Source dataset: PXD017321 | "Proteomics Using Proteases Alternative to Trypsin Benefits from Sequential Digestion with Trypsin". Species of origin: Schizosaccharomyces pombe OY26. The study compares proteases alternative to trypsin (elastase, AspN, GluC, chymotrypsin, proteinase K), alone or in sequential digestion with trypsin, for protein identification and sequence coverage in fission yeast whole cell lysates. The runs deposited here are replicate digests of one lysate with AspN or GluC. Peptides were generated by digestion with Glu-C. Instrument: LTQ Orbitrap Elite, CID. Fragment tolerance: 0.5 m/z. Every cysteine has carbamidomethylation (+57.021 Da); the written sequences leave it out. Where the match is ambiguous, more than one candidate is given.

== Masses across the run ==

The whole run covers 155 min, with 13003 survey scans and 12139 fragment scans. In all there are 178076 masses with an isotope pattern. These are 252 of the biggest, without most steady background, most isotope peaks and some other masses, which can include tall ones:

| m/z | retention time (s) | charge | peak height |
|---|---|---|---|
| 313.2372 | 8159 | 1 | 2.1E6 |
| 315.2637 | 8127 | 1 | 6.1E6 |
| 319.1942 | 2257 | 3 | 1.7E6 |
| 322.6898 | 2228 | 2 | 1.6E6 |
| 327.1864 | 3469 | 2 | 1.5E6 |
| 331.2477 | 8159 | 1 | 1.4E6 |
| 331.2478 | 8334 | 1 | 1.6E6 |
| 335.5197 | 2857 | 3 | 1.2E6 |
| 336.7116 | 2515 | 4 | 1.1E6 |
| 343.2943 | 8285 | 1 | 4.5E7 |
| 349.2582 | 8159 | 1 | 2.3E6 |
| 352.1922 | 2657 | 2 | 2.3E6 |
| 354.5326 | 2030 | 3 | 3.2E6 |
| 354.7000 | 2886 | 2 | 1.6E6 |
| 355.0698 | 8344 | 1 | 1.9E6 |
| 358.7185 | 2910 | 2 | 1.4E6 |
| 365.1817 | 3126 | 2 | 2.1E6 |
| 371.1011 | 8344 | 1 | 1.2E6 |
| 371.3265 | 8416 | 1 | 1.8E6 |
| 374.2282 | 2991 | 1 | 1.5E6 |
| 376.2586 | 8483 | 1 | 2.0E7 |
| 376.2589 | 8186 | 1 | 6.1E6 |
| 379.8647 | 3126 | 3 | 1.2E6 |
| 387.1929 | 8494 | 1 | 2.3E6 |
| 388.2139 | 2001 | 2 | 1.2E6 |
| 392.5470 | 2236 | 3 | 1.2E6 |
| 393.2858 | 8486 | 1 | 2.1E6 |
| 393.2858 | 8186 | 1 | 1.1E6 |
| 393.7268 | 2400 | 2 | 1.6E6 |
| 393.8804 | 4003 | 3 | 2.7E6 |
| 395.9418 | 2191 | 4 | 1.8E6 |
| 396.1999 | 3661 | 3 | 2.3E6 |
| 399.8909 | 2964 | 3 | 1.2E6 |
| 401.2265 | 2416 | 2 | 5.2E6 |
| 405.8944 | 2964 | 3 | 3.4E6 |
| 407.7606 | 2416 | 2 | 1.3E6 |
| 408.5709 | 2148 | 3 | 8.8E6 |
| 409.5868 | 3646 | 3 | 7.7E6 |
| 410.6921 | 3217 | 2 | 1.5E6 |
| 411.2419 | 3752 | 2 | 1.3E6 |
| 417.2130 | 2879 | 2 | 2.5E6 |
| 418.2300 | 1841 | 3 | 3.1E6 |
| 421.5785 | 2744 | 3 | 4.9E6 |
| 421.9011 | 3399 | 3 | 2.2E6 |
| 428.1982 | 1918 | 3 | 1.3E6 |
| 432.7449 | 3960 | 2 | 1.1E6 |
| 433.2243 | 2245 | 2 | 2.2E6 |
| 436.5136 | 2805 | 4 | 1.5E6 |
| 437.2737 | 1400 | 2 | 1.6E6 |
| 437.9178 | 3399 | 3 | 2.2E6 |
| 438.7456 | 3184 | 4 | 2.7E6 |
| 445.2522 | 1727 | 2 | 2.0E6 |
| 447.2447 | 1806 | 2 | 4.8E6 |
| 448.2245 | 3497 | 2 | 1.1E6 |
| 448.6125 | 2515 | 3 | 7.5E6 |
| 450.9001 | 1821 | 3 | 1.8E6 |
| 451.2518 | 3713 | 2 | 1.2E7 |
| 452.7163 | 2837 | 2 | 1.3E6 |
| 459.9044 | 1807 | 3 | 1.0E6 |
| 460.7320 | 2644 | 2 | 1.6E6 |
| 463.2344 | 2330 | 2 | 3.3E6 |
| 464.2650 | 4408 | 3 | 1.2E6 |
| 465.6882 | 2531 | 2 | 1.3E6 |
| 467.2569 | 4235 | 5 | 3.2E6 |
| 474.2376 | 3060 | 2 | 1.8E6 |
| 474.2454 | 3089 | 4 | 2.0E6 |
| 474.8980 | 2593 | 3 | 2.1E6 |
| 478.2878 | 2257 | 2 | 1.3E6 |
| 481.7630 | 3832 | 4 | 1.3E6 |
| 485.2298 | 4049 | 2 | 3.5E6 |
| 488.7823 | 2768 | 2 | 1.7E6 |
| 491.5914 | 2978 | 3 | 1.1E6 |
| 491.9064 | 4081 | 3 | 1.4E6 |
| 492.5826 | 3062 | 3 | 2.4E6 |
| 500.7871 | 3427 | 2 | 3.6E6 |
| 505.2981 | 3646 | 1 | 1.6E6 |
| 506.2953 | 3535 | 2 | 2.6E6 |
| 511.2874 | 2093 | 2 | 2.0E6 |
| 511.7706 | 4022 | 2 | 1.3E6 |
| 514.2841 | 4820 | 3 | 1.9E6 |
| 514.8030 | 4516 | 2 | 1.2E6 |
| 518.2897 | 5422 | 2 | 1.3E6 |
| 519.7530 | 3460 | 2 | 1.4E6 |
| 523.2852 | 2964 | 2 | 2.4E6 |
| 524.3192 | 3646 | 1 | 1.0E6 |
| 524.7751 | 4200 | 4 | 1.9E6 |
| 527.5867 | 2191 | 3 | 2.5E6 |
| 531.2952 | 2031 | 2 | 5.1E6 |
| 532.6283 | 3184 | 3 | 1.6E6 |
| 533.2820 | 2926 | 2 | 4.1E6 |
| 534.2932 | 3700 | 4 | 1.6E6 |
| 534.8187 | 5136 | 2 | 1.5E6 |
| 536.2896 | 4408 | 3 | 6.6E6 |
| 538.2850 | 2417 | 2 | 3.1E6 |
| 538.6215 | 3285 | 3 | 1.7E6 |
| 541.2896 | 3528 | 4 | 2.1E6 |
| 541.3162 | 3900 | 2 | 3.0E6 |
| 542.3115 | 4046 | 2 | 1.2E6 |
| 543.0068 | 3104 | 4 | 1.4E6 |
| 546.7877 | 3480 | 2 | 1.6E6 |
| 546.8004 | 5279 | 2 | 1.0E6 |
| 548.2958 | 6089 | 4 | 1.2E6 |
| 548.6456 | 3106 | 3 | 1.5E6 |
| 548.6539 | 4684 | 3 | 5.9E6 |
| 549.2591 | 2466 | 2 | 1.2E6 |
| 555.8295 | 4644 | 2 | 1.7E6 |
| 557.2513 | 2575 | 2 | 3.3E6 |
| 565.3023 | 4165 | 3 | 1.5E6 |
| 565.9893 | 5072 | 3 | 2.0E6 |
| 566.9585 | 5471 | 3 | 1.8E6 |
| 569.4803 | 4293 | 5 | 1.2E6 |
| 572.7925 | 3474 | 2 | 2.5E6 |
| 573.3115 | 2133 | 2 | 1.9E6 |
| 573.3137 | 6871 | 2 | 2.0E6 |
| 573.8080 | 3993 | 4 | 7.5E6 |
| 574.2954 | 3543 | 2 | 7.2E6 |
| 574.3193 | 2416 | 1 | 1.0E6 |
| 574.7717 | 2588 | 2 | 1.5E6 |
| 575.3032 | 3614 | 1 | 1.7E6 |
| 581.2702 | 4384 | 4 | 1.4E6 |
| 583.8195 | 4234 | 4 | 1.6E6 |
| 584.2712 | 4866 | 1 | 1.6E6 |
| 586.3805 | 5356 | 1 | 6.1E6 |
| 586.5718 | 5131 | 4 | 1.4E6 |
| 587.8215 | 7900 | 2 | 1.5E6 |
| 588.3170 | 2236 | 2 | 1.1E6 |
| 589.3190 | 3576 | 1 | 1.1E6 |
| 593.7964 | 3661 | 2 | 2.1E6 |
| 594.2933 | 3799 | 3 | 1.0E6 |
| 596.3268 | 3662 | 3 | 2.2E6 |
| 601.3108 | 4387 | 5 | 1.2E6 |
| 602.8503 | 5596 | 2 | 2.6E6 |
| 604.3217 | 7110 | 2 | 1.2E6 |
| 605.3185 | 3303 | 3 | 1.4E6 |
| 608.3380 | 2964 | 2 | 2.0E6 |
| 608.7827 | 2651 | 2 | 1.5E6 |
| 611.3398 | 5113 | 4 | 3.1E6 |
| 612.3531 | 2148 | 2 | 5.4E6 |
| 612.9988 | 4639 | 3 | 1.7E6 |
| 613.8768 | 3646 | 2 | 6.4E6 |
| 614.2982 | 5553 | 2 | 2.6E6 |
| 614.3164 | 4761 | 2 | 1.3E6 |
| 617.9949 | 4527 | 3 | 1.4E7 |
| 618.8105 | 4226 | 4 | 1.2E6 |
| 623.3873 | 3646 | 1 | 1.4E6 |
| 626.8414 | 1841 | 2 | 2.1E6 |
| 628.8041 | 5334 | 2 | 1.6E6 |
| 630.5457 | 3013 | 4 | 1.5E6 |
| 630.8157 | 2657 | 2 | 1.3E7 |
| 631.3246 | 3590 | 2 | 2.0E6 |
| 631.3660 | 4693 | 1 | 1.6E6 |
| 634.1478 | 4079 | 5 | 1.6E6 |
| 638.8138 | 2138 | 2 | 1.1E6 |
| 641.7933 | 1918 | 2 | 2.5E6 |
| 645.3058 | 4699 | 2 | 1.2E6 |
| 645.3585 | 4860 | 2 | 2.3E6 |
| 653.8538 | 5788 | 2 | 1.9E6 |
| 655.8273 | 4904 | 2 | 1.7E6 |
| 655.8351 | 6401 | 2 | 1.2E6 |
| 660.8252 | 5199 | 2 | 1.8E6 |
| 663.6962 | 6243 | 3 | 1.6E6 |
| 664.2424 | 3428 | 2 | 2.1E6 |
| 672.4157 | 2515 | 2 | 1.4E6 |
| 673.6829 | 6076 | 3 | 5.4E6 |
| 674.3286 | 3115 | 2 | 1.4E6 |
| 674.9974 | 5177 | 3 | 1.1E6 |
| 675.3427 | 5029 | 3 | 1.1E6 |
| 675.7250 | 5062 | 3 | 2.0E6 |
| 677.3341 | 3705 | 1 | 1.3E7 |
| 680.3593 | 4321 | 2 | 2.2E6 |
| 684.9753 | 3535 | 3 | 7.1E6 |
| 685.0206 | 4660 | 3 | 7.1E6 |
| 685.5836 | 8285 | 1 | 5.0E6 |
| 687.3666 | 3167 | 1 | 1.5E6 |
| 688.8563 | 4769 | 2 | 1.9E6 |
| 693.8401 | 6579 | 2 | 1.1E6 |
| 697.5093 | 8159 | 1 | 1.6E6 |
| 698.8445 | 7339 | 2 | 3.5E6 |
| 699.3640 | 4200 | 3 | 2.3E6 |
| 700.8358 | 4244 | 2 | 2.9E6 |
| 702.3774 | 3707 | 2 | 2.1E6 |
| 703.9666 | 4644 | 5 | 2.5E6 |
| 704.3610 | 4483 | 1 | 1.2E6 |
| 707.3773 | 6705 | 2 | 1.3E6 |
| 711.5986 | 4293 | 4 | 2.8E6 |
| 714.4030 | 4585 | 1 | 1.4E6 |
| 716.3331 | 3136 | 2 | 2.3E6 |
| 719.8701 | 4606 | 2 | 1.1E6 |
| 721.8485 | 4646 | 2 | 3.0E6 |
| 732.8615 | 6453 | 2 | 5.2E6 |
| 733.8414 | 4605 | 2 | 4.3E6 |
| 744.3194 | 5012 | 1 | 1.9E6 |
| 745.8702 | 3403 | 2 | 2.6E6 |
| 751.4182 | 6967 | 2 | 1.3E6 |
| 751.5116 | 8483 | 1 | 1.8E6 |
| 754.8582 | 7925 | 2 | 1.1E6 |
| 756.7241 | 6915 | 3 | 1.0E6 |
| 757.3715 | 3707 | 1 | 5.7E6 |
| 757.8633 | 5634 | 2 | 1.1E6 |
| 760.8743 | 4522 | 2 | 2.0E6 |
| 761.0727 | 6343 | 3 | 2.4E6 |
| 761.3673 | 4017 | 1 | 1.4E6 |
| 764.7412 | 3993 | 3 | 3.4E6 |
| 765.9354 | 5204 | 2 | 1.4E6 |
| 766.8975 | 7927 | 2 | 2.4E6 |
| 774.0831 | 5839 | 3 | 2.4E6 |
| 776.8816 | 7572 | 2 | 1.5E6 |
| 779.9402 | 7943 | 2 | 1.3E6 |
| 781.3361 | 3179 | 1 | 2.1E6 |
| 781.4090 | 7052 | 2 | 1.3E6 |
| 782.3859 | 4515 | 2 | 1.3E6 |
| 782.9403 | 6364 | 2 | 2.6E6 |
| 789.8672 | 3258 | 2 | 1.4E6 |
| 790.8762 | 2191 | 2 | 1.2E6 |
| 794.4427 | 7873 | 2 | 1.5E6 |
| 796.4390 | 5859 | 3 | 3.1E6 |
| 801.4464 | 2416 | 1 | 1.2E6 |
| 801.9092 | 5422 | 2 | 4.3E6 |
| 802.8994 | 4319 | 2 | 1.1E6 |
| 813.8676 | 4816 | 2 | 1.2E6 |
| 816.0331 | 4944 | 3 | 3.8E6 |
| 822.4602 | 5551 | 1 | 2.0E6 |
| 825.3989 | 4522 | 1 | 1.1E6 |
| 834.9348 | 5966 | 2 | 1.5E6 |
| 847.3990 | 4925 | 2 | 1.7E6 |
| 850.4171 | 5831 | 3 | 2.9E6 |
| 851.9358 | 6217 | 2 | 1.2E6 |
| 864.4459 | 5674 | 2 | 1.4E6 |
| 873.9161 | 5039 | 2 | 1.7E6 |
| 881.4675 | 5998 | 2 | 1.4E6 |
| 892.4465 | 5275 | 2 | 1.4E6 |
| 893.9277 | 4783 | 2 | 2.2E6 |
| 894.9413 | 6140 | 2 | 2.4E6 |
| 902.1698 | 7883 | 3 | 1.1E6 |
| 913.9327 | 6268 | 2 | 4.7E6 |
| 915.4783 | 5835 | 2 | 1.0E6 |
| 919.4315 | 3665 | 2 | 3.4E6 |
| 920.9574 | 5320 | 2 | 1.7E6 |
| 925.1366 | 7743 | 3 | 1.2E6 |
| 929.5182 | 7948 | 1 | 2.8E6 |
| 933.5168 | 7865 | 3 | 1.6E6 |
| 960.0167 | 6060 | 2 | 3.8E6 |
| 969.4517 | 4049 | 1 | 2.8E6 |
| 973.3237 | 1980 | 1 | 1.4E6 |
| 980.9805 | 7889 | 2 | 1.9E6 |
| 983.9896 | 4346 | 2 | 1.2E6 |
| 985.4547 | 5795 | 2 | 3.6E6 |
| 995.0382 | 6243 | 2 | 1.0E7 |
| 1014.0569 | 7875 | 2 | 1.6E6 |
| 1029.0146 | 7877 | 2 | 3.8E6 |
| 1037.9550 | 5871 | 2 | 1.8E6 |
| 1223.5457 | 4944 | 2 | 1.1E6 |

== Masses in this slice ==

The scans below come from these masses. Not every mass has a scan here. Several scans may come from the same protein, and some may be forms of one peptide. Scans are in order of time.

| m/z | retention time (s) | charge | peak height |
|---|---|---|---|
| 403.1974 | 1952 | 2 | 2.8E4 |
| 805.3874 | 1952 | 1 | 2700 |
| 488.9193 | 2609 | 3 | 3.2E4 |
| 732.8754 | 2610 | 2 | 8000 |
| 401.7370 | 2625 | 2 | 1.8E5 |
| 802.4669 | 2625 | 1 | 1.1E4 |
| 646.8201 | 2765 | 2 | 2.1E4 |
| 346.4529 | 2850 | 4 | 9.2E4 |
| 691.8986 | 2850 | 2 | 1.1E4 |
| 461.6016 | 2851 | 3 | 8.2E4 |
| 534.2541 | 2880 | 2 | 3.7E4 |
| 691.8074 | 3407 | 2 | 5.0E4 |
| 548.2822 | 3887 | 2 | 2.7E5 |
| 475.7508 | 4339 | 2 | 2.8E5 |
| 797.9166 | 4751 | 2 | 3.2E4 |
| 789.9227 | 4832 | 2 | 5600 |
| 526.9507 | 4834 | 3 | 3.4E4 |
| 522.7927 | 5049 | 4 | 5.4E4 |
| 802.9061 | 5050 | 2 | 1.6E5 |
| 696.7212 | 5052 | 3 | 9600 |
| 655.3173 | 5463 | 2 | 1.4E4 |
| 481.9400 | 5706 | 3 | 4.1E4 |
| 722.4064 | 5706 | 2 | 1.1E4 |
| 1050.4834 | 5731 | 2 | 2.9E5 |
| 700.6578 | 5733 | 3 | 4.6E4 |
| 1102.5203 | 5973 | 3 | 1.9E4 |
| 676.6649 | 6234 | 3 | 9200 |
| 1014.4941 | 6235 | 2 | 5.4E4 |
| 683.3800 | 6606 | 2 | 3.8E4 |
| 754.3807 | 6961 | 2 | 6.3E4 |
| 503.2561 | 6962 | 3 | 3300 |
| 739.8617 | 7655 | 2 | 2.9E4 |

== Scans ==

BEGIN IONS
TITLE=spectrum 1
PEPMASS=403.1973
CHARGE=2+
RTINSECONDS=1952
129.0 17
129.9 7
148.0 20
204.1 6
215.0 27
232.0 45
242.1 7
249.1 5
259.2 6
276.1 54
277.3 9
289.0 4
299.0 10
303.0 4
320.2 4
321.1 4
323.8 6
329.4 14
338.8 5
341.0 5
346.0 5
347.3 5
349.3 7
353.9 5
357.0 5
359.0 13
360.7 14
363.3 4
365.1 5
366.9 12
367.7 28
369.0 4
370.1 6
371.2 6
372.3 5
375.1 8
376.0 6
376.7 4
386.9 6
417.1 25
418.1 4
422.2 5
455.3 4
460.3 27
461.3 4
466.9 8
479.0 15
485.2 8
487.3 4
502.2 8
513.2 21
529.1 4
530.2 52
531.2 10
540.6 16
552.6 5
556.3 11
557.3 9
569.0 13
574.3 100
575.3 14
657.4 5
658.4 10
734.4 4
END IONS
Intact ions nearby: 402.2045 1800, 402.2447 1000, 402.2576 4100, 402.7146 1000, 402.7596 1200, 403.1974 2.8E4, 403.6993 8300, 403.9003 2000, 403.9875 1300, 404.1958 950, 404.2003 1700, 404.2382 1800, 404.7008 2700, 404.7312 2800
Explained peaks:
* 148.0 = y1
* 276.1 = y2
* 460.3 = y4
* 574.3 = y5
* 734.4 = y6
* 367.7 = y6²⁺
* 232.0 = b2
* 346.0 = b3
* 417.1 = b4
* 530.2 = b5
* 658.4 = b6
* 259.2 = y2-NH3
* 556.3 = y5-H2O
* 513.2 = b5-NH3
* 204.1 = a2
* 502.2 = a5
* 418.1 = b4 13C
* 461.3 = y4 13C
* 531.2 = b5 13C
* 575.3 = y5 13C
Proposed peptide: ACNAIKE, confident, 99%
Protein: Negative regulator of ofd1 (nro1, Q9USJ7)

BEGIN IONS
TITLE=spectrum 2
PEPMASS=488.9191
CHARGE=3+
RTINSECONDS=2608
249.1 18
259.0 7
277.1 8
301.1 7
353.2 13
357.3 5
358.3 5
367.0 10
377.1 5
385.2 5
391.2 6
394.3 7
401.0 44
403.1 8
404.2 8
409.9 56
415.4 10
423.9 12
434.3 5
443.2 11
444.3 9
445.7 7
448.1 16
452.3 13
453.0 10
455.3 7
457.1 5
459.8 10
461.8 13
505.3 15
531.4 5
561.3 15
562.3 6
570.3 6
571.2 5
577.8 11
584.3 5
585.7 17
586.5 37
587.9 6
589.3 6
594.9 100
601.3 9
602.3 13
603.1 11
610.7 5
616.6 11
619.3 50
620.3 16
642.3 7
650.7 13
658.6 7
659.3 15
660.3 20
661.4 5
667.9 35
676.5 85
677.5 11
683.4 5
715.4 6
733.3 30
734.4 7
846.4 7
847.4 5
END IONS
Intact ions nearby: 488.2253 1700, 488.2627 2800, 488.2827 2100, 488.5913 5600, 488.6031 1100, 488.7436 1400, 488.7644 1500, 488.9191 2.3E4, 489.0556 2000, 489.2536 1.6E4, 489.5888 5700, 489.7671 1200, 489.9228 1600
Explained peaks:
* 404.2 = y3
* 505.3 = y4
* 619.3 = y5
* 459.8 = y8²⁺
* 594.9 = y10²⁺
* 676.5 = y11²⁺
* 277.1 = b2
* 391.2 = b3
* 733.3 = b6
* 846.4 = b7
* 423.9 = b7²⁺
* 531.4 = b9²⁺
* 659.3 = b11²⁺
* 601.3 = y5-H2O
* 602.3 = y5-NH3
* 249.1 = a2
* 367.0 = y6²⁺ or b6²⁺
* 620.3 = y5 13C
* 734.4 = b6 13C
Proposed peptide: IYNRDALNTKQE, confident, 99%
Protein: GRIP and coiled-coil domain-containing protein C365.11 (SPBC365.11, Q9Y7X7)

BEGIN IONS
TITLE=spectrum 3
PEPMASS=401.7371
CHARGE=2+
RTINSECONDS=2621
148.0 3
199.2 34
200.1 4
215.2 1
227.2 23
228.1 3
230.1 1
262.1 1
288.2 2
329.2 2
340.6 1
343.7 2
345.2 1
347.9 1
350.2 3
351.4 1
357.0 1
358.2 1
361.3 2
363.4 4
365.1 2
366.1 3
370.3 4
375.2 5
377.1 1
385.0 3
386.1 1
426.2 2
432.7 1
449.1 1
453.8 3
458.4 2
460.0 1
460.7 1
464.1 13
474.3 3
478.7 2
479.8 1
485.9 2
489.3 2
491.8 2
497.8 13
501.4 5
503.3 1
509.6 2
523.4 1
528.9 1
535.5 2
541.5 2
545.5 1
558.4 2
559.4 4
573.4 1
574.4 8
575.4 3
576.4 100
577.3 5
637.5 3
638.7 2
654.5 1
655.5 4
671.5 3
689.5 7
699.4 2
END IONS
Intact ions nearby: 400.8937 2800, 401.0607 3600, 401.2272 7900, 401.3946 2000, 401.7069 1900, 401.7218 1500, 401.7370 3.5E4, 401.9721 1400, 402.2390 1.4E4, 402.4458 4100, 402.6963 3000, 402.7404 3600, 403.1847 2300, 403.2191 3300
Explained peaks:
* 148.0 = y1
* 489.3 = y4
* 576.4 = y5
* 689.5 = y6
* 227.2 = b2
* 541.5 = b5
* 655.5 = b6
* 558.4 = y5-H2O
* 559.4 = y5-NH3
* 671.5 = y6-H2O
* 637.5 = b6-H2O
* 199.2 = a2
* 577.3 = y5 13C
Proposed peptide: LLSKVNE, confident, 99%
Protein: Uncharacterized protein C21B10.08c (SPBC21B10.08c, P78833) (or a close relative)

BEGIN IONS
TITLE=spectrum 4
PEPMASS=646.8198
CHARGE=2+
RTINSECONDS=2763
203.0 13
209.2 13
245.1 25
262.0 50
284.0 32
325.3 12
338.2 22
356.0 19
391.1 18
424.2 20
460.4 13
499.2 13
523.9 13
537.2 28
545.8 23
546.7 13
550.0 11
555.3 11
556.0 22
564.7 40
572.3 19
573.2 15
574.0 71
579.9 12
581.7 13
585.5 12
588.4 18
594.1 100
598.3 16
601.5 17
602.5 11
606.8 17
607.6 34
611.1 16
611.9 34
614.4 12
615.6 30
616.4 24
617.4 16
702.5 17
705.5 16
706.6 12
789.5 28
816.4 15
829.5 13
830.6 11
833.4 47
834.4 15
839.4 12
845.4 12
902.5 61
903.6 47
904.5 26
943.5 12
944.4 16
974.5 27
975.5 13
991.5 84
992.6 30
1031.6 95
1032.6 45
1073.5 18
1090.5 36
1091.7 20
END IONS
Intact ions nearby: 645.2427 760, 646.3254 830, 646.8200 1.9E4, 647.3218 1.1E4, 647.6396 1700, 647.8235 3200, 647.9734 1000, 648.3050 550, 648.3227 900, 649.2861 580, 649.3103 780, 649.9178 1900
Explained peaks:
* 262.0 = y2
* 391.1 = y3
* 833.4 = y7
* 904.5 = y8
* 991.5 = y9
* 1090.5 = y10
* 545.8 = y10²⁺
* 203.0 = b2
* 460.4 = b5
* 588.4 = b6
* 702.5 = b7
* 789.5 = b8
* 902.5 = b9
* 1031.6 = b10
* 816.4 = y7-NH3
* 974.5 = y9-NH3
* 1073.5 = y10-NH3
* 834.4 = y7 13C
* 975.5 = y9-NH3 13C
* 992.6 = y9 13C
* 1032.6 = b10 13C
* 1091.7 = y10 13C
Proposed peptide: TTVSAKNSLENE, confident, 99%
Protein: GRIP and coiled-coil domain-containing protein C365.11 (SPBC365.11, Q9Y7X7)

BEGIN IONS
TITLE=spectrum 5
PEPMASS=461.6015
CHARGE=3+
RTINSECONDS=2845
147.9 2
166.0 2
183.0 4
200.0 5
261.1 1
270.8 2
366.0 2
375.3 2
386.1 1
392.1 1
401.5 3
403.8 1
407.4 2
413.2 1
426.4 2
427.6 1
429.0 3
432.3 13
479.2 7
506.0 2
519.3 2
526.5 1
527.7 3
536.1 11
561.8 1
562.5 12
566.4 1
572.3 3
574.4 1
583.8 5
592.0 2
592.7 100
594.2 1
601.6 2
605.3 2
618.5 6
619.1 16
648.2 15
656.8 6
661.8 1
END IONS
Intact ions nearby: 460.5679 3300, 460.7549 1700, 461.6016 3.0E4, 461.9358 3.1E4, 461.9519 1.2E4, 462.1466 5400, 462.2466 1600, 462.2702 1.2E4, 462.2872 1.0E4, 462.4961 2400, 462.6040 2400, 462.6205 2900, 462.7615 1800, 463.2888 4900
Explained peaks:
* 479.2 = y7²⁺
* 536.1 = y8²⁺
* 592.7 = y9²⁺
* 656.8 = y10²⁺
* 200.0 = b2
* 618.5 = b10²⁺
* 648.2 = y10-NH3²⁺
* 183.0 = b2-NH3
* 432.3 = y10-H2O³⁺ or y10-NH3³⁺
Proposed peptide: AQLNPKRKIWE, confident, 98%
Protein: tRNA-aminoacylation cofactor arc1 (SPAC30C2.04, Q9P6K7)

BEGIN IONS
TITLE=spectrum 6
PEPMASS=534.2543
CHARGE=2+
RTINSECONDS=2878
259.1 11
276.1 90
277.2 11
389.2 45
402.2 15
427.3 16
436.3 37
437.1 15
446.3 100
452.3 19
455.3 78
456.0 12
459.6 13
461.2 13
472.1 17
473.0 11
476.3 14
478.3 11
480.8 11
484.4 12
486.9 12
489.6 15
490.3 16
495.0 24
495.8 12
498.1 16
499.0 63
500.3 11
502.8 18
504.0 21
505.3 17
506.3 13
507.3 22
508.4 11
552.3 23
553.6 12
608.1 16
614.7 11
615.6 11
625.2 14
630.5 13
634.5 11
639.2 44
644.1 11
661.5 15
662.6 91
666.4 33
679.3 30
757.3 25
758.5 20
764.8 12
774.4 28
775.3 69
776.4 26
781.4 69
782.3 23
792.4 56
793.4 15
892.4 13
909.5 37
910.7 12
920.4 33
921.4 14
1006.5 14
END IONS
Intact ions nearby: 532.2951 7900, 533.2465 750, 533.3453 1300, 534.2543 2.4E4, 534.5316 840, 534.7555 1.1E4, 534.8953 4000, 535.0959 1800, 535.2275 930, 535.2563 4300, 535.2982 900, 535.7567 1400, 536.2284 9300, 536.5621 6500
Explained peaks:
* 276.1 = y2
* 389.2 = y3
* 552.3 = y4
* 666.4 = y5
* 781.4 = y6
* 909.5 = y7
* 455.3 = y7²⁺
* 499.0 = y8²⁺
* 402.2 = b4
* 679.3 = b6
* 792.4 = b7
* 920.4 = b8
* 774.4 = b7-H2O
* 775.3 = b7-NH3
* 259.1 = a3 or y2-NH3
* 776.4 = b7-NH3 13C
* 782.3 = y6 13C
* 793.4 = b7 13C
* 910.7 = y7 13C
* 921.4 = b8 13C
Proposed peptide: ASQDNYLKE, confident, 99%
Protein: Negative regulator of ofd1 (nro1, Q9USJ7)

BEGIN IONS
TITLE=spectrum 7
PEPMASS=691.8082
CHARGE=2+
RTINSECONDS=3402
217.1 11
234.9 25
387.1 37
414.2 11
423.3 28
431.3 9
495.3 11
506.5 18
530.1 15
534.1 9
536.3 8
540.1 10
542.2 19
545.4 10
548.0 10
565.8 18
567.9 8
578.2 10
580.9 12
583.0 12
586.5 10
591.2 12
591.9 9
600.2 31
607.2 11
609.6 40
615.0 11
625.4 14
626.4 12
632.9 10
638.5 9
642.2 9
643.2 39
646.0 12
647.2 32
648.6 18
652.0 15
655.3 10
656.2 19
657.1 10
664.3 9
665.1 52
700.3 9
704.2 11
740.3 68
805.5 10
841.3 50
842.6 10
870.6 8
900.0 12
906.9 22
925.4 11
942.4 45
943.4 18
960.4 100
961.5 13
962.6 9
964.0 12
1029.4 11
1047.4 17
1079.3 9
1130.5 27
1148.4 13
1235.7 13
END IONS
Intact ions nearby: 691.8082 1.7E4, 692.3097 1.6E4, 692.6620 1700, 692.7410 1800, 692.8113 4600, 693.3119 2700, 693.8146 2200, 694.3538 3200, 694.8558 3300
Explained peaks:
* 234.9 = y2
* 423.3 = y4
* 740.3 = y7
* 841.3 = y8
* 414.2 = b4
* 542.2 = b5
* 643.2 = b6
* 700.3 = b7
* 960.4 = b9
* 1047.4 = b10
* 1148.4 = b11
* 942.4 = b9-H2O
* 1029.4 = b10-H2O
* 1130.5 = b11-H2O
* 961.5 = b9 13C
Proposed peptide: VADQQTGPYSTSE, confident, 99%
Protein: Protein slt1 (slt1, O13791)

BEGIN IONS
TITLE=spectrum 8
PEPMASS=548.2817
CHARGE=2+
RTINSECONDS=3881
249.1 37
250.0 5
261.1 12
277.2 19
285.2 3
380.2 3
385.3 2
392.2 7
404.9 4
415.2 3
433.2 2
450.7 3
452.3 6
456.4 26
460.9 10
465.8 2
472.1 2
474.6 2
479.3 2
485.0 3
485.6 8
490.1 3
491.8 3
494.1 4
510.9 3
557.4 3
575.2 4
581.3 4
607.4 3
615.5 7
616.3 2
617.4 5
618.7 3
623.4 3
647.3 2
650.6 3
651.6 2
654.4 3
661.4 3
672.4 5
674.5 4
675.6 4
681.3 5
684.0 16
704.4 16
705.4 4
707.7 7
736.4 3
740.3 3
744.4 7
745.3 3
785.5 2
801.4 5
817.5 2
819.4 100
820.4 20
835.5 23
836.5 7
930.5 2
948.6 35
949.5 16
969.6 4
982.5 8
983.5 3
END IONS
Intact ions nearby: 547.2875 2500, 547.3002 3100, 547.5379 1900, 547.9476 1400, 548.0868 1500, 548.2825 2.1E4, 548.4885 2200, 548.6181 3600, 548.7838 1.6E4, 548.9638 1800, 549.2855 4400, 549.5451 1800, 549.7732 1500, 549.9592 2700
Explained peaks:
* 261.1 = y2
* 617.4 = y5
* 704.4 = y6
* 819.4 = y7
* 982.5 = y8
* 277.2 = b2
* 392.2 = b3
* 479.3 = b4
* 607.4 = b5
* 736.4 = b6
* 835.5 = b7
* 948.6 = b8
* 801.4 = y7-H2O
* 817.5 = b7-H2O
* 930.5 = b8-H2O
* 249.1 = a2
* 705.4 = y6 13C
* 820.4 = y7 13C
* 836.5 = b7 13C
* 949.5 = b8 13C
* 983.5 = y8 13C
Proposed peptide: LYDSKEVLE, confident, 99%
Protein: Uncharacterized protein C21B10.08c (SPBC21B10.08c, P78833)

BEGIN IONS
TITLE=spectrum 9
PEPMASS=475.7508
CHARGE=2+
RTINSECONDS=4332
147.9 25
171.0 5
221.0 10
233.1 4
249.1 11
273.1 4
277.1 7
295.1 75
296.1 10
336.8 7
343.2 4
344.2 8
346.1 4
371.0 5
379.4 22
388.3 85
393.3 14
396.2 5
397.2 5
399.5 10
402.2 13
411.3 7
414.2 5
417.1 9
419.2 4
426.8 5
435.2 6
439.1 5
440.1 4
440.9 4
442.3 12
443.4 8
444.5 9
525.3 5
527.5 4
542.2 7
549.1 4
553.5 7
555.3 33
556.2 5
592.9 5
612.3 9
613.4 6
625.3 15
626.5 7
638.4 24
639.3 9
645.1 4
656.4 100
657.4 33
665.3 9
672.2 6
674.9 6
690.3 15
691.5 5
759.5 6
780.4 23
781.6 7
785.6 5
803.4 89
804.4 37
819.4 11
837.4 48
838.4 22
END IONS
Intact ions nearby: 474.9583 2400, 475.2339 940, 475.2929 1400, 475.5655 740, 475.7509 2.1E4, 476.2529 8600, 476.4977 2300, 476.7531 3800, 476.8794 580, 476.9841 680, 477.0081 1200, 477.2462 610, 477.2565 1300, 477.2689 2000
Explained peaks:
* 147.9 = y1
* 295.1 = y2
* 396.2 = y3
* 665.3 = y5
* 780.4 = y6
* 837.4 = y7
* 171.0 = b2
* 442.3 = b4
* 555.3 = b5
* 656.4 = b6
* 803.4 = b7
* 402.2 = b7²⁺
* 277.1 = y2-H2O
* 819.4 = y7-H2O
* 638.4 = b6-H2O
* 414.2 = a4
* 556.2 = b5 13C
* 657.4 = b6 13C
* 781.6 = y6 13C
* 804.4 = b7 13C
* 838.4 = y7 13C
Proposed peptide: IGDRLTFE, confident, 99%
Protein: tRNA-aminoacylation cofactor arc1 (SPAC30C2.04, Q9P6K7)

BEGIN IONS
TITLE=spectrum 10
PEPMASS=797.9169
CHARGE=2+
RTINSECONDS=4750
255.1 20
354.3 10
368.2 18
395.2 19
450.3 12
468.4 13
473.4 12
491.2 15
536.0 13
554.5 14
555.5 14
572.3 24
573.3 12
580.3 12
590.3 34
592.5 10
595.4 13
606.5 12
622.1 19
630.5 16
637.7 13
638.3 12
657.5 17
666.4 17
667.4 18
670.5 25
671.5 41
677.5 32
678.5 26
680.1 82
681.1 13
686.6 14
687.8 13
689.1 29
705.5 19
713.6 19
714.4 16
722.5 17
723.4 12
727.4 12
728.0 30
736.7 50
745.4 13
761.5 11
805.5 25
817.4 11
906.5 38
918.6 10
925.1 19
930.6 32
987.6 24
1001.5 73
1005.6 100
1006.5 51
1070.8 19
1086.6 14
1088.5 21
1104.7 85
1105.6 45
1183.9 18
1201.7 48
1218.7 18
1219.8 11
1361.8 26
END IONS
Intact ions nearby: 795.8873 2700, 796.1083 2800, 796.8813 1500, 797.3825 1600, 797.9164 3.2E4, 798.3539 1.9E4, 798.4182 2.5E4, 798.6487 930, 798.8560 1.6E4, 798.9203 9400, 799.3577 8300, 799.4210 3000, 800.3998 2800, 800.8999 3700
Explained peaks:
* 491.2 = y5
* 590.3 = y6
* 918.6 = y9
* 677.5 = b6
* 805.5 = b7
* 906.5 = b8
* 1005.6 = b9
* 1104.7 = b10
* 1218.7 = b11
* 572.3 = y6-H2O
* 987.6 = b9-H2O
* 1086.6 = b10-H2O
* 1201.7 = b11-NH3
* 450.3 = a4
* 1006.5 = b9 13C
* 1105.6 = b10 13C
* 1219.8 = b11 13C
Proposed peptide: LGFCKAQTVVNGTLS, confident, 99%
Protein: tRNA-aminoacylation cofactor arc1 (SPAC30C2.04, Q9P6K7)

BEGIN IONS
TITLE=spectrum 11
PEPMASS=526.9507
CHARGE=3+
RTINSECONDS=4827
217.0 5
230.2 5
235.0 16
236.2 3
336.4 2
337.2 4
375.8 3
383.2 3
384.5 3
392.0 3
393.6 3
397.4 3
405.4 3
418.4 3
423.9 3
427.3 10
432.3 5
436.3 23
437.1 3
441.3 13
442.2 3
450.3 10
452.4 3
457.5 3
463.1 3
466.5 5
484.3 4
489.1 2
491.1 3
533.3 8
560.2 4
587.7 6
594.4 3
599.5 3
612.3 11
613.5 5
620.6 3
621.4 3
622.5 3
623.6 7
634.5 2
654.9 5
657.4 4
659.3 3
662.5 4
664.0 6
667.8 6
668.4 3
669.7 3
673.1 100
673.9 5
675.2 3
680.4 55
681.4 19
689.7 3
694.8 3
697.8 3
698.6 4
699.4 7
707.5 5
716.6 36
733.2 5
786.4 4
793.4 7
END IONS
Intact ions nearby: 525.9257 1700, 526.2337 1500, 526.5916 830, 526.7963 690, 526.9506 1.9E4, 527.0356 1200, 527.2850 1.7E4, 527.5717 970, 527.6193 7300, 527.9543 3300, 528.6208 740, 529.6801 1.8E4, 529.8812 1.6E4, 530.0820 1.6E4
Explained peaks:
* 235.0 = y2
* 533.3 = y5
* 680.4 = y6
* 793.4 = y7
* 230.2 = b2
* 612.3 = b6
* 699.4 = b7
* 786.4 = b8
* 450.3 = b9²⁺
* 673.1 = b13²⁺
* 716.6 = b14²⁺
* 613.5 = b6 13C
Proposed peptide: TKEGPVSSLFKAVSE, confident, 99%
Protein: tRNA-aminoacylation cofactor arc1 (SPAC30C2.04, Q9P6K7)

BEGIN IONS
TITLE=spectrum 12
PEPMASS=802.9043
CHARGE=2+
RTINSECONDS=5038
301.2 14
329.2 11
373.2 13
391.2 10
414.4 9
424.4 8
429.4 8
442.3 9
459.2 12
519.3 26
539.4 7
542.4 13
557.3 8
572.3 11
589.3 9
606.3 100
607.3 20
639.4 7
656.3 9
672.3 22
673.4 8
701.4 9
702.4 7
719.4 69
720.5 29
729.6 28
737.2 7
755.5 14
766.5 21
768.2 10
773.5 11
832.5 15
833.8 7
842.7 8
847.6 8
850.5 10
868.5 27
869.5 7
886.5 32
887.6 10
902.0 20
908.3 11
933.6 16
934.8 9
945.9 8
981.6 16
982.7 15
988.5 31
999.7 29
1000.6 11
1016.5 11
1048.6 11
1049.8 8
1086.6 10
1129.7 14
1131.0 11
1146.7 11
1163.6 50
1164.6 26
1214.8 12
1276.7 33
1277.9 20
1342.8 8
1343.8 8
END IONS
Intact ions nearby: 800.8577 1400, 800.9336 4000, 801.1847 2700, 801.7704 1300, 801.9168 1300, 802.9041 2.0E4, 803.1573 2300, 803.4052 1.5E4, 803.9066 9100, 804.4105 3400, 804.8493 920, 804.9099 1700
Explained peaks:
* 391.2 = y3
* 519.3 = y4
* 606.3 = y5
* 719.4 = y6
* 832.5 = y7
* 933.6 = y8
* 1048.6 = y9
* 1163.6 = y10
* 1276.7 = y11
* 329.2 = b4
* 442.3 = b5
* 557.3 = b6
* 773.5 = b8
* 886.5 = b9
* 999.7 = b10
* 1086.6 = b11
* 1214.8 = b12
* 1342.8 = b13
* 729.6 = b14²⁺
* 373.2 = y3-H2O
* 589.3 = y5-NH3
* 701.4 = y6-H2O
* 424.4 = b5-H2O
* 539.4 = b6-H2O
* 755.5 = b8-H2O
* 868.5 = b9-H2O
* 981.6 = b10-H2O
* 301.2 = a4
* 414.4 = a5
* 607.3 = y5 13C
* 720.5 = y6 13C
* 869.5 = b9-H2O 13C
* 887.6 = b9 13C
* 1000.6 = b10 13C
* 1164.6 = y10 13C
* 1343.8 = b13 13C
Proposed peptide: TGGIIDDTIISKQDE, confident, 99%
Protein: Probable aminomethyltransferase, mitochondrial (gcv1, O14110)

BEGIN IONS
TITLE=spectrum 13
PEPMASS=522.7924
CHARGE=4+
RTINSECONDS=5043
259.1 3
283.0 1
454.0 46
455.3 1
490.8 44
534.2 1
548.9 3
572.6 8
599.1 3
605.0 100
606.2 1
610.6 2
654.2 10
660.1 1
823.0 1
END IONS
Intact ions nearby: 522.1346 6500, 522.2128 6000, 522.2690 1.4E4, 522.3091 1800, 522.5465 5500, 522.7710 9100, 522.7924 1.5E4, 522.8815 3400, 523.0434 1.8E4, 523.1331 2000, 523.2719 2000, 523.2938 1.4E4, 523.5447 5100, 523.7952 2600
Explained peaks:
* 610.6 = y11²⁺
* 548.9 = y15³⁺
* 572.6 = y16³⁺
* 605.0 = y17³⁺
* 654.2 = y18³⁺
* 259.1 = b2-H2O
Proposed peptide: [+42.0106]-SFPASTHVYIAKIIGKKGE, probable, 85%
Protein: Uncharacterized protein C21B10.08c (SPBC21B10.08c, P78833)

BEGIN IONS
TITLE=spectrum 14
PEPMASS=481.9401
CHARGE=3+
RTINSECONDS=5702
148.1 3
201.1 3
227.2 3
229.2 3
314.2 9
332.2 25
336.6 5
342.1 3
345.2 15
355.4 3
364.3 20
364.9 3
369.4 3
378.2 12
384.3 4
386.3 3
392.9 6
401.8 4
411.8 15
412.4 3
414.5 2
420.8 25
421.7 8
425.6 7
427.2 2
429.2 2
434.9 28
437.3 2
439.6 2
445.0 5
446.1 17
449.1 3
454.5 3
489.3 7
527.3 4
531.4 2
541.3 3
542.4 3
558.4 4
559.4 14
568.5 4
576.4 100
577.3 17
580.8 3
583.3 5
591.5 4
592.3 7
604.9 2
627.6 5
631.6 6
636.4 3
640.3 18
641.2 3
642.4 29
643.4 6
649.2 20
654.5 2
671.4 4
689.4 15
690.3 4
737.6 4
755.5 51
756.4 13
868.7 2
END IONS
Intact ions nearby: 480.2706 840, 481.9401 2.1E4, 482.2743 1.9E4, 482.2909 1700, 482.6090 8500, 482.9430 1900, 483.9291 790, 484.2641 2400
Against scan 3, the neutral mass is about 641.34 Da heavier. Recurring here: that scan's y1, y4, y5 and y6. Moved by the same mass: that scan's b2 to 868.7 (b8 here).
Explained peaks:
* 148.1 = y1
* 489.3 = y4
* 576.4 = y5
* 689.4 = y6
* 345.2 = y6²⁺
* 401.8 = y7²⁺
* 636.4 = y11²⁺
* 527.3 = b5
* 642.4 = b6
* 755.5 = b7
* 378.2 = b7²⁺
* 868.7 = b8
* 434.9 = b8²⁺
* 542.4 = b10²⁺
* 649.2 = b12²⁺
* 558.4 = y5-H2O
* 559.4 = y5-NH3
* 577.3 = y5 13C
* 643.4 = b6 13C
* 690.3 = y6 13C
* 756.4 = b7 13C
Proposed peptide: GDKILDLLSKVNE, confident, 99%
Protein: Uncharacterized protein C21B10.08c (SPBC21B10.08c, P78833)

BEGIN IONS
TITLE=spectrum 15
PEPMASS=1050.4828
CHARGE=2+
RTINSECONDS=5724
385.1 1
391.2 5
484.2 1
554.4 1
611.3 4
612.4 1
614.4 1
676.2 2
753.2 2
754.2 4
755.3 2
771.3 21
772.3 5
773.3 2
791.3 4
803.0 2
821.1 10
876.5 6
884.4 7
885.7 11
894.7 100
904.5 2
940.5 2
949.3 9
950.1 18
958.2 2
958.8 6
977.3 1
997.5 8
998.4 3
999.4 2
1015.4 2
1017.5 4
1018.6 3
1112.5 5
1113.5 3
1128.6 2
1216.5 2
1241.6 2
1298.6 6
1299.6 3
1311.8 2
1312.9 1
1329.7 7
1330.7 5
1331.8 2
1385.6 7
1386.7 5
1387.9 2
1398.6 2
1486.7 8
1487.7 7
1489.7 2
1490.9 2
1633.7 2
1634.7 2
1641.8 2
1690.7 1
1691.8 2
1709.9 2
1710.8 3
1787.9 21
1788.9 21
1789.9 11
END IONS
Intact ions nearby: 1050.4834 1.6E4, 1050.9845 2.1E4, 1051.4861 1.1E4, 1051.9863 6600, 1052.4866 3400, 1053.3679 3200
Explained peaks:
* 391.2 = y3
* 611.3 = y5
* 771.3 = y6
* 884.4 = y7
* 997.5 = y8
* 1112.5 = y9
* 1298.6 = y11
* 1385.6 = y12
* 1486.7 = y13
* 1787.9 = y16
* 894.7 = y16²⁺
* 614.4 = b6
* 1216.5 = b12
* 1329.7 = b13
* 1489.7 = b14
* 754.2 = y6-NH3
* 885.7 = y16-H2O²⁺
* 949.3 = y17-H2O²⁺
* 1691.8 = b16-H2O
* 612.4 = y5 13C
* 755.3 = y6-NH3 13C
* 772.3 = y6 13C
* 998.4 = y8 13C
* 1113.5 = y9 13C
* 1299.6 = y11 13C
* 1330.7 = b13 13C
* 1386.7 = y12 13C
* 1487.7 = y13 13C
* 1788.9 = y16 13C
Proposed peptide: AIQPGFTSGEDLICGYKDE, confident, 99%
Protein: tRNA-aminoacylation cofactor arc1 (SPAC30C2.04, Q9P6K7)

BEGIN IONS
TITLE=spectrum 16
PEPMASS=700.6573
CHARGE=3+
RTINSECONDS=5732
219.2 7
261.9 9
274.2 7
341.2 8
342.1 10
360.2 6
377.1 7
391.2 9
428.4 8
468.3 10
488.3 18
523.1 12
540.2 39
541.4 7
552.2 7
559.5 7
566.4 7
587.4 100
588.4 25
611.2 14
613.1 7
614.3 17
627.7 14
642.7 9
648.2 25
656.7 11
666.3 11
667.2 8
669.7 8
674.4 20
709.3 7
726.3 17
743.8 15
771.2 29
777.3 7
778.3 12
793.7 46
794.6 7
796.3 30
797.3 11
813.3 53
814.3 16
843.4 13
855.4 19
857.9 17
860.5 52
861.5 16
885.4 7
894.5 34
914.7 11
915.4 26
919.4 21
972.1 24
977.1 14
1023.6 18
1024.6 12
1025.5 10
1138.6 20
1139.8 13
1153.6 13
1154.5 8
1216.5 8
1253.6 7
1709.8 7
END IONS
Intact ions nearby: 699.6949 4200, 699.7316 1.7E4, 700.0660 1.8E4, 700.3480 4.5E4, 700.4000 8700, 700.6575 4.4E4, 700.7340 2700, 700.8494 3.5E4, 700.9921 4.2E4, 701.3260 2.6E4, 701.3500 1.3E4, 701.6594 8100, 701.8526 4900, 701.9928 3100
The same neutral mass as scan 15, in a different charge state and at about the same time. Recurring here: that scan's b6, b12, y3, y5, y6 and y16²⁺.
Explained peaks:
* 391.2 = y3
* 611.2 = y5
* 771.2 = y6
* 743.8 = y13²⁺
* 894.5 = y16²⁺
* 614.3 = b6
* 552.2 = b11²⁺
* 1216.5 = b12
* 1709.8 = b16
* 855.4 = b16²⁺
* 919.4 = b17²⁺
* 977.1 = b18²⁺
* 885.4 = y16-H2O²⁺
Proposed peptide: AIQPGFTSGEDLICGYKDE, probable, 90%
Protein: tRNA-aminoacylation cofactor arc1 (SPAC30C2.04, Q9P6K7)

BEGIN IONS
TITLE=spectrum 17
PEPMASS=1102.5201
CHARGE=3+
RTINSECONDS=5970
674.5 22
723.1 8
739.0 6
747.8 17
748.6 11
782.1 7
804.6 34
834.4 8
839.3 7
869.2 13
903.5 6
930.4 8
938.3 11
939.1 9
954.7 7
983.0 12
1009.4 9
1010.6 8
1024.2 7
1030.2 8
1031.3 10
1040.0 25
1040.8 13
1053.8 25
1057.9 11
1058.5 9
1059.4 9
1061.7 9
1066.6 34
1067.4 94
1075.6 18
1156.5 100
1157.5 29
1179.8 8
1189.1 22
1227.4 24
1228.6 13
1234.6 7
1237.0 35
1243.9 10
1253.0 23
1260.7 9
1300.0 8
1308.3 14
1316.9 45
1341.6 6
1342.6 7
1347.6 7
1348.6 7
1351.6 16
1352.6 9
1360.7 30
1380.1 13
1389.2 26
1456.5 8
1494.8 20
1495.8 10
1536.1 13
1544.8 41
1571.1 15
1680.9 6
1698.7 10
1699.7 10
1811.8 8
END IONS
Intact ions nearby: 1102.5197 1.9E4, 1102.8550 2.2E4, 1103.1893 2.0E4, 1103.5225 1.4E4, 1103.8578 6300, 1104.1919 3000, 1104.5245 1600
Explained peaks:
* 930.4 = y9
* 1059.4 = y10
* 1156.5 = y11
* 1227.4 = y12
* 1341.6 = y13
* 1456.5 = y14
* 1698.7 = y16
* 1811.8 = y17
* 1237.0 = y22²⁺
* 834.4 = b8
* 1234.6 = b11
* 1347.6 = b12
* 804.6 = b14²⁺
* 983.0 = b17²⁺
* 1040.0 = b18²⁺
* 1075.6 = b19²⁺
* 1189.1 = b21²⁺
* 1253.0 = b22²⁺
* 1316.9 = b23²⁺
* 1061.7 = b10-NH3
* 1031.3 = b18-H2O²⁺
* 1066.6 = b19-H2O²⁺
* 1243.9 = b22-H2O²⁺
* 903.5 = a9
* 674.5 = y7 or b12²⁺
* 1494.8 = b13 or b27²⁺
* 1157.5 = y11 13C
* 1228.6 = y12 13C
* 1348.6 = b12 13C
* 1699.7 = y16 13C
Proposed peptide: YAGAQQSQPFRIFIQNDNAPEQQSGPDVAE, confident, 99%
Protein: Protein slt1 (slt1, O13791)

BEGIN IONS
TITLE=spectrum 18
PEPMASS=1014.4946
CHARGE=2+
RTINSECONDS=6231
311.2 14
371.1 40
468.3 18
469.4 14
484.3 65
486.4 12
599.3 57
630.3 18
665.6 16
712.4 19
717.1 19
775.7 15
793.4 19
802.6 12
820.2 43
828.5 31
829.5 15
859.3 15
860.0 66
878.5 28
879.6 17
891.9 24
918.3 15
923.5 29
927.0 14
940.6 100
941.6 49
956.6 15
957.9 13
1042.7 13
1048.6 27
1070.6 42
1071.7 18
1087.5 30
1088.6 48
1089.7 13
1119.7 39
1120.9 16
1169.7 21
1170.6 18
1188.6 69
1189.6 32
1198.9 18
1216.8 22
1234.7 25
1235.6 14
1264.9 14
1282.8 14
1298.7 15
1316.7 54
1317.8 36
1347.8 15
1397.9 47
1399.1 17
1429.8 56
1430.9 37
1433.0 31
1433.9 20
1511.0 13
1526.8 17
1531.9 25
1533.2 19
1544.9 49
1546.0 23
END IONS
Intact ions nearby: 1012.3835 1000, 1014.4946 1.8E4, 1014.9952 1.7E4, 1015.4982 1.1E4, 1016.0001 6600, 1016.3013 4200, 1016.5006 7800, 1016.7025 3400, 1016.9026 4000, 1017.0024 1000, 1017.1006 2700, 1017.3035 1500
Explained peaks:
* 311.2 = y2
* 940.6 = y8
* 1087.5 = y9
* 1188.6 = y10
* 1316.7 = y11
* 1429.8 = y12
* 1544.9 = y13
* 371.1 = b3
* 484.3 = b4
* 599.3 = b5
* 712.4 = b6
* 1088.6 = b9
* 1216.8 = b10
* 1433.0 = b12
* 717.1 = b12²⁺
* 1531.9 = b13
* 1298.7 = y11-H2O
* 1526.8 = y13-H2O
* 923.5 = b8-H2O or y8-NH3
* 1070.6 = b9-H2O or y9-NH3
* 1089.7 = b9 13C
* 1189.6 = y10 13C
* 1430.9 = y12 13C
* 1433.9 = b12 13C
* 1546.0 = y13 13C
Proposed peptide: [+42.0106]-AEQIDLKTFKTDVADYE, confident, 99%
Protein: Uncharacterized methyltransferase-like C25B8.10 (SPAC25B8.10, Q9UTA8)

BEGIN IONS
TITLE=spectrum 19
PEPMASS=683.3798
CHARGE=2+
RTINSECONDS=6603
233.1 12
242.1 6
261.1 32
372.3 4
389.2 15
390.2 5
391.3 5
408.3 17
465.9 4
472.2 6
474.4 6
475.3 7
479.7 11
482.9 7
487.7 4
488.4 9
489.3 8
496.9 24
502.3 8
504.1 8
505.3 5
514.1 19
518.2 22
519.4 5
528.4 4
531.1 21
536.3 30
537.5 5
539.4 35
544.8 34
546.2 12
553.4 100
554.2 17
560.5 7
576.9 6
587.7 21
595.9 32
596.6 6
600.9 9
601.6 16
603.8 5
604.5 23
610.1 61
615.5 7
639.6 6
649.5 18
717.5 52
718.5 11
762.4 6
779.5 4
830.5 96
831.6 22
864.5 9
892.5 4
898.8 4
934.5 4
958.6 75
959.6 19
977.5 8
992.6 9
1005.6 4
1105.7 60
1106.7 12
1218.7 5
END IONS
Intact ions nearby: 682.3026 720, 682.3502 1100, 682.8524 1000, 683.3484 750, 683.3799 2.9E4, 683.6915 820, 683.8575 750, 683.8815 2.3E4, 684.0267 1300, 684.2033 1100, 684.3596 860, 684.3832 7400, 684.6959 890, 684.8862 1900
Explained peaks:
* 261.1 = y2
* 408.3 = y3
* 536.3 = y4
* 649.5 = y5
* 762.4 = y6
* 391.3 = b3
* 505.3 = b4
* 604.5 = b5
* 717.5 = b6
* 830.5 = b7
* 958.6 = b8
* 1105.7 = b9
* 553.4 = b9²⁺
* 1218.7 = b10
* 610.1 = b10²⁺
* 518.2 = y4-H2O
* 519.4 = y4-H2O 13C
* 537.5 = y4 13C
* 718.5 = b6 13C
* 831.6 = b7 13C
* 959.6 = b8 13C
* 1106.7 = b9 13C
Proposed peptide: YARNVLLQFLE, confident, 99%
Protein: GRIP and coiled-coil domain-containing protein C365.11 (SPBC365.11, Q9Y7X7)

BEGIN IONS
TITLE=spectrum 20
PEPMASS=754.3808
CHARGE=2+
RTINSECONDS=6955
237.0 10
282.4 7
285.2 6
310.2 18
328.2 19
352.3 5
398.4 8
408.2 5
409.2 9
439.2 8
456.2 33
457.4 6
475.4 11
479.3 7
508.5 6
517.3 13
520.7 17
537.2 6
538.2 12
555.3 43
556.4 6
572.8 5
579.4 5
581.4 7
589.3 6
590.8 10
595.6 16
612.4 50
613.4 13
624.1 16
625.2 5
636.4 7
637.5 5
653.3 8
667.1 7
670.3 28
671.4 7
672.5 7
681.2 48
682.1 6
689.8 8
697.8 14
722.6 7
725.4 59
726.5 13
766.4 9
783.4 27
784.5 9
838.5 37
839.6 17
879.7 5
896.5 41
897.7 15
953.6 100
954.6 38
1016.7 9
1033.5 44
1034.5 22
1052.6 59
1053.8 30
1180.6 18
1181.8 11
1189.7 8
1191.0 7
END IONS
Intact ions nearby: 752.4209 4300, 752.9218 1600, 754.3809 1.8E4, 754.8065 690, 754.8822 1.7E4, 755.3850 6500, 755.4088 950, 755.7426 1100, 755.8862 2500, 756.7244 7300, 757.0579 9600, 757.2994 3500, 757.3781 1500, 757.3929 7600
Explained peaks:
* 456.2 = y4
* 555.3 = y5
* 670.3 = y6
* 783.4 = y7
* 896.5 = y8
* 1033.5 = y9
* 517.3 = y9²⁺
* 1180.6 = y10
* 590.8 = y10²⁺
* 697.8 = y12²⁺
* 328.2 = b3
* 475.4 = b4
* 612.4 = b5
* 725.4 = b6
* 838.5 = b7
* 953.6 = b8
* 1052.6 = b9
* 1189.7 = b10
* 595.6 = b10²⁺
* 624.1 = b11²⁺
* 681.2 = b12²⁺
* 439.2 = y4-NH3
* 537.2 = y5-H2O
* 538.2 = y5-NH3
* 653.3 = y6-NH3
* 766.4 = y7-NH3
* 310.2 = b3-H2O
* 556.4 = y5 13C
* 613.4 = b5 13C
* 671.4 = y6 13C
* 726.5 = b6 13C
* 784.5 = y7 13C
* 839.6 = b7 13C
* 897.7 = y8 13C
* 954.6 = b8 13C
* 1034.5 = y9 13C
* 1053.8 = b9 13C
* 1181.8 = y10 13C
Proposed peptide: [+42.0106]-ATLFHLIDVHGNE, confident, 99%
Protein: Protein slt1 (slt1, O13791)

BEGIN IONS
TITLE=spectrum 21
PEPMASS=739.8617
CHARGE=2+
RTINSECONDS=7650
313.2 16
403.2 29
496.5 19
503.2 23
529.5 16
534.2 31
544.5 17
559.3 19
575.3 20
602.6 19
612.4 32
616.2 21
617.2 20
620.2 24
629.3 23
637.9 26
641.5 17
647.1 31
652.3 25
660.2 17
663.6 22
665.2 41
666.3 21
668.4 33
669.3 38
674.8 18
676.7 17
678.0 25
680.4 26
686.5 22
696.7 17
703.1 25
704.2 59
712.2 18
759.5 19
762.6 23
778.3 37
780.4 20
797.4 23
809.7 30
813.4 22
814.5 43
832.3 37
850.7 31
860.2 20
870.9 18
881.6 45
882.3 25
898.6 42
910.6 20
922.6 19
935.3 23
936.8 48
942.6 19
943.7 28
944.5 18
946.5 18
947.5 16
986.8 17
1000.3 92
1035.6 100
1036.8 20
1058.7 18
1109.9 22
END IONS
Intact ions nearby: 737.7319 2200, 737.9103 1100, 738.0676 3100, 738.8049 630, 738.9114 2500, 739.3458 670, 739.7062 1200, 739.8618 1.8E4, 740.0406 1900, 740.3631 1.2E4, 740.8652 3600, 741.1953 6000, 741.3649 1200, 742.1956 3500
Explained peaks: no assignments
Proposed peptide: no reliable match

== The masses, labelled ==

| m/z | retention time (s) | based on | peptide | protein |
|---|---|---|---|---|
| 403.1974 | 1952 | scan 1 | ACNAIKE | nro1 |
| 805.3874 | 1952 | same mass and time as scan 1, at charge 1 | ACNAIKE | nro1 |
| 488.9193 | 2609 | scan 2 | IYNRDALNTKQE | SPBC365.11 |
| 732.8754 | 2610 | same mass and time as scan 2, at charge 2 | IYNRDALNTKQE | SPBC365.11 |
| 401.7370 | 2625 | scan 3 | LLSKVNE | SPBC21B10.08c (or a close relative) |
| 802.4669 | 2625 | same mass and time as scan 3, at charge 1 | LLSKVNE | SPBC21B10.08c (or a close relative) |
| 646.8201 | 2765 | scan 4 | TTVSAKNSLENE | SPBC365.11 |
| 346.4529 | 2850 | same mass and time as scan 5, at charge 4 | AQLNPKRKIWE | SPAC30C2.04 |
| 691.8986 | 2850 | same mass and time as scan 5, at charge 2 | AQLNPKRKIWE | SPAC30C2.04 |
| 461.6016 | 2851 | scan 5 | AQLNPKRKIWE | SPAC30C2.04 |
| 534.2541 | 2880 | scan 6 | ASQDNYLKE | nro1 |
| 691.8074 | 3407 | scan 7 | VADQQTGPYSTSE | slt1 |
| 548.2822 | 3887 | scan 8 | LYDSKEVLE | SPBC21B10.08c |
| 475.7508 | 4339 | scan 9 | IGDRLTFE | SPAC30C2.04 |
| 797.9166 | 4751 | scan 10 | LGFCKAQTVVNGTLS | SPAC30C2.04 |
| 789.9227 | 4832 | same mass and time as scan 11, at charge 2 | TKEGPVSSLFKAVSE | SPAC30C2.04 |
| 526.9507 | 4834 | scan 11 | TKEGPVSSLFKAVSE | SPAC30C2.04 |
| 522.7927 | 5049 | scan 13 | [+42.0106]-SFPASTHVYIAKIIGKKGE | SPBC21B10.08c |
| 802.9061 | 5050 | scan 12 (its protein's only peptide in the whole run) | TGGIIDDTIISKQDE | gcv1 (rests on one peptide) |
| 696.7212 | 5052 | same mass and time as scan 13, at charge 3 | [+42.0106]-SFPASTHVYIAKIIGKKGE | SPBC21B10.08c |
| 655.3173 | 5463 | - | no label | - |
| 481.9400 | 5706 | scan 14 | GDKILDLLSKVNE | SPBC21B10.08c |
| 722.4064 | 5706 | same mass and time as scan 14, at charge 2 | GDKILDLLSKVNE | SPBC21B10.08c |
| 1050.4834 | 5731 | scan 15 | AIQPGFTSGEDLICGYKDE | SPAC30C2.04 |
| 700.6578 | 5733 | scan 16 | AIQPGFTSGEDLICGYKDE | SPAC30C2.04 |
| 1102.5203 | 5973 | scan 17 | YAGAQQSQPFRIFIQNDNAPEQQSGPDVAE | slt1 |
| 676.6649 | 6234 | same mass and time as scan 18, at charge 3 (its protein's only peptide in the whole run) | [+42.0106]-AEQIDLKTFKTDVADYE | SPAC25B8.10 (rests on one peptide) |
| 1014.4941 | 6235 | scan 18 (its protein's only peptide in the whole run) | [+42.0106]-AEQIDLKTFKTDVADYE | SPAC25B8.10 (rests on one peptide) |
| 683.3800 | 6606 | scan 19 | YARNVLLQFLE | SPBC365.11 |
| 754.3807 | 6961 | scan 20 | [+42.0106]-ATLFHLIDVHGNE | slt1 |
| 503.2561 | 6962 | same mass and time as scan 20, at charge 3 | [+42.0106]-ATLFHLIDVHGNE | slt1 |
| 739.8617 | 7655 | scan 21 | no label | - |

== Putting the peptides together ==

- Scans 1 and 6: 2 peptides of Negative regulator of ofd1 (nro1, Q9USJ7). These scans cover residues 357-372 of its 393 residues.
- Scans 2, 4 and 19: 3 peptides of GRIP and coiled-coil domain-containing protein C365.11 (SPBC365.11, Q9Y7X7). These scans cover residues 3-14, 113-124 and 225-235 of its 266 residues.
- Scans 3, 8, 13 and 14: 4 peptides of Uncharacterized protein C21B10.08c (SPBC21B10.08c, P78833). These scans cover residues 2-33 and 62-70 of its 198 residues. 1 of the peptides could also come from a close relative.
- Scans 5, 9, 10, 11, 15 and 16: 5 peptides of tRNA-aminoacylation cofactor arc1 (SPAC30C2.04, Q9P6K7). These scans cover residues 78-92, 377-384, 393-422 and 436-450 of its 450 residues.
- Scans 7, 17 and 20: 3 peptides of Protein slt1 (slt1, O13791). These scans cover residues 2-14 and 170-212 of its 433 residues.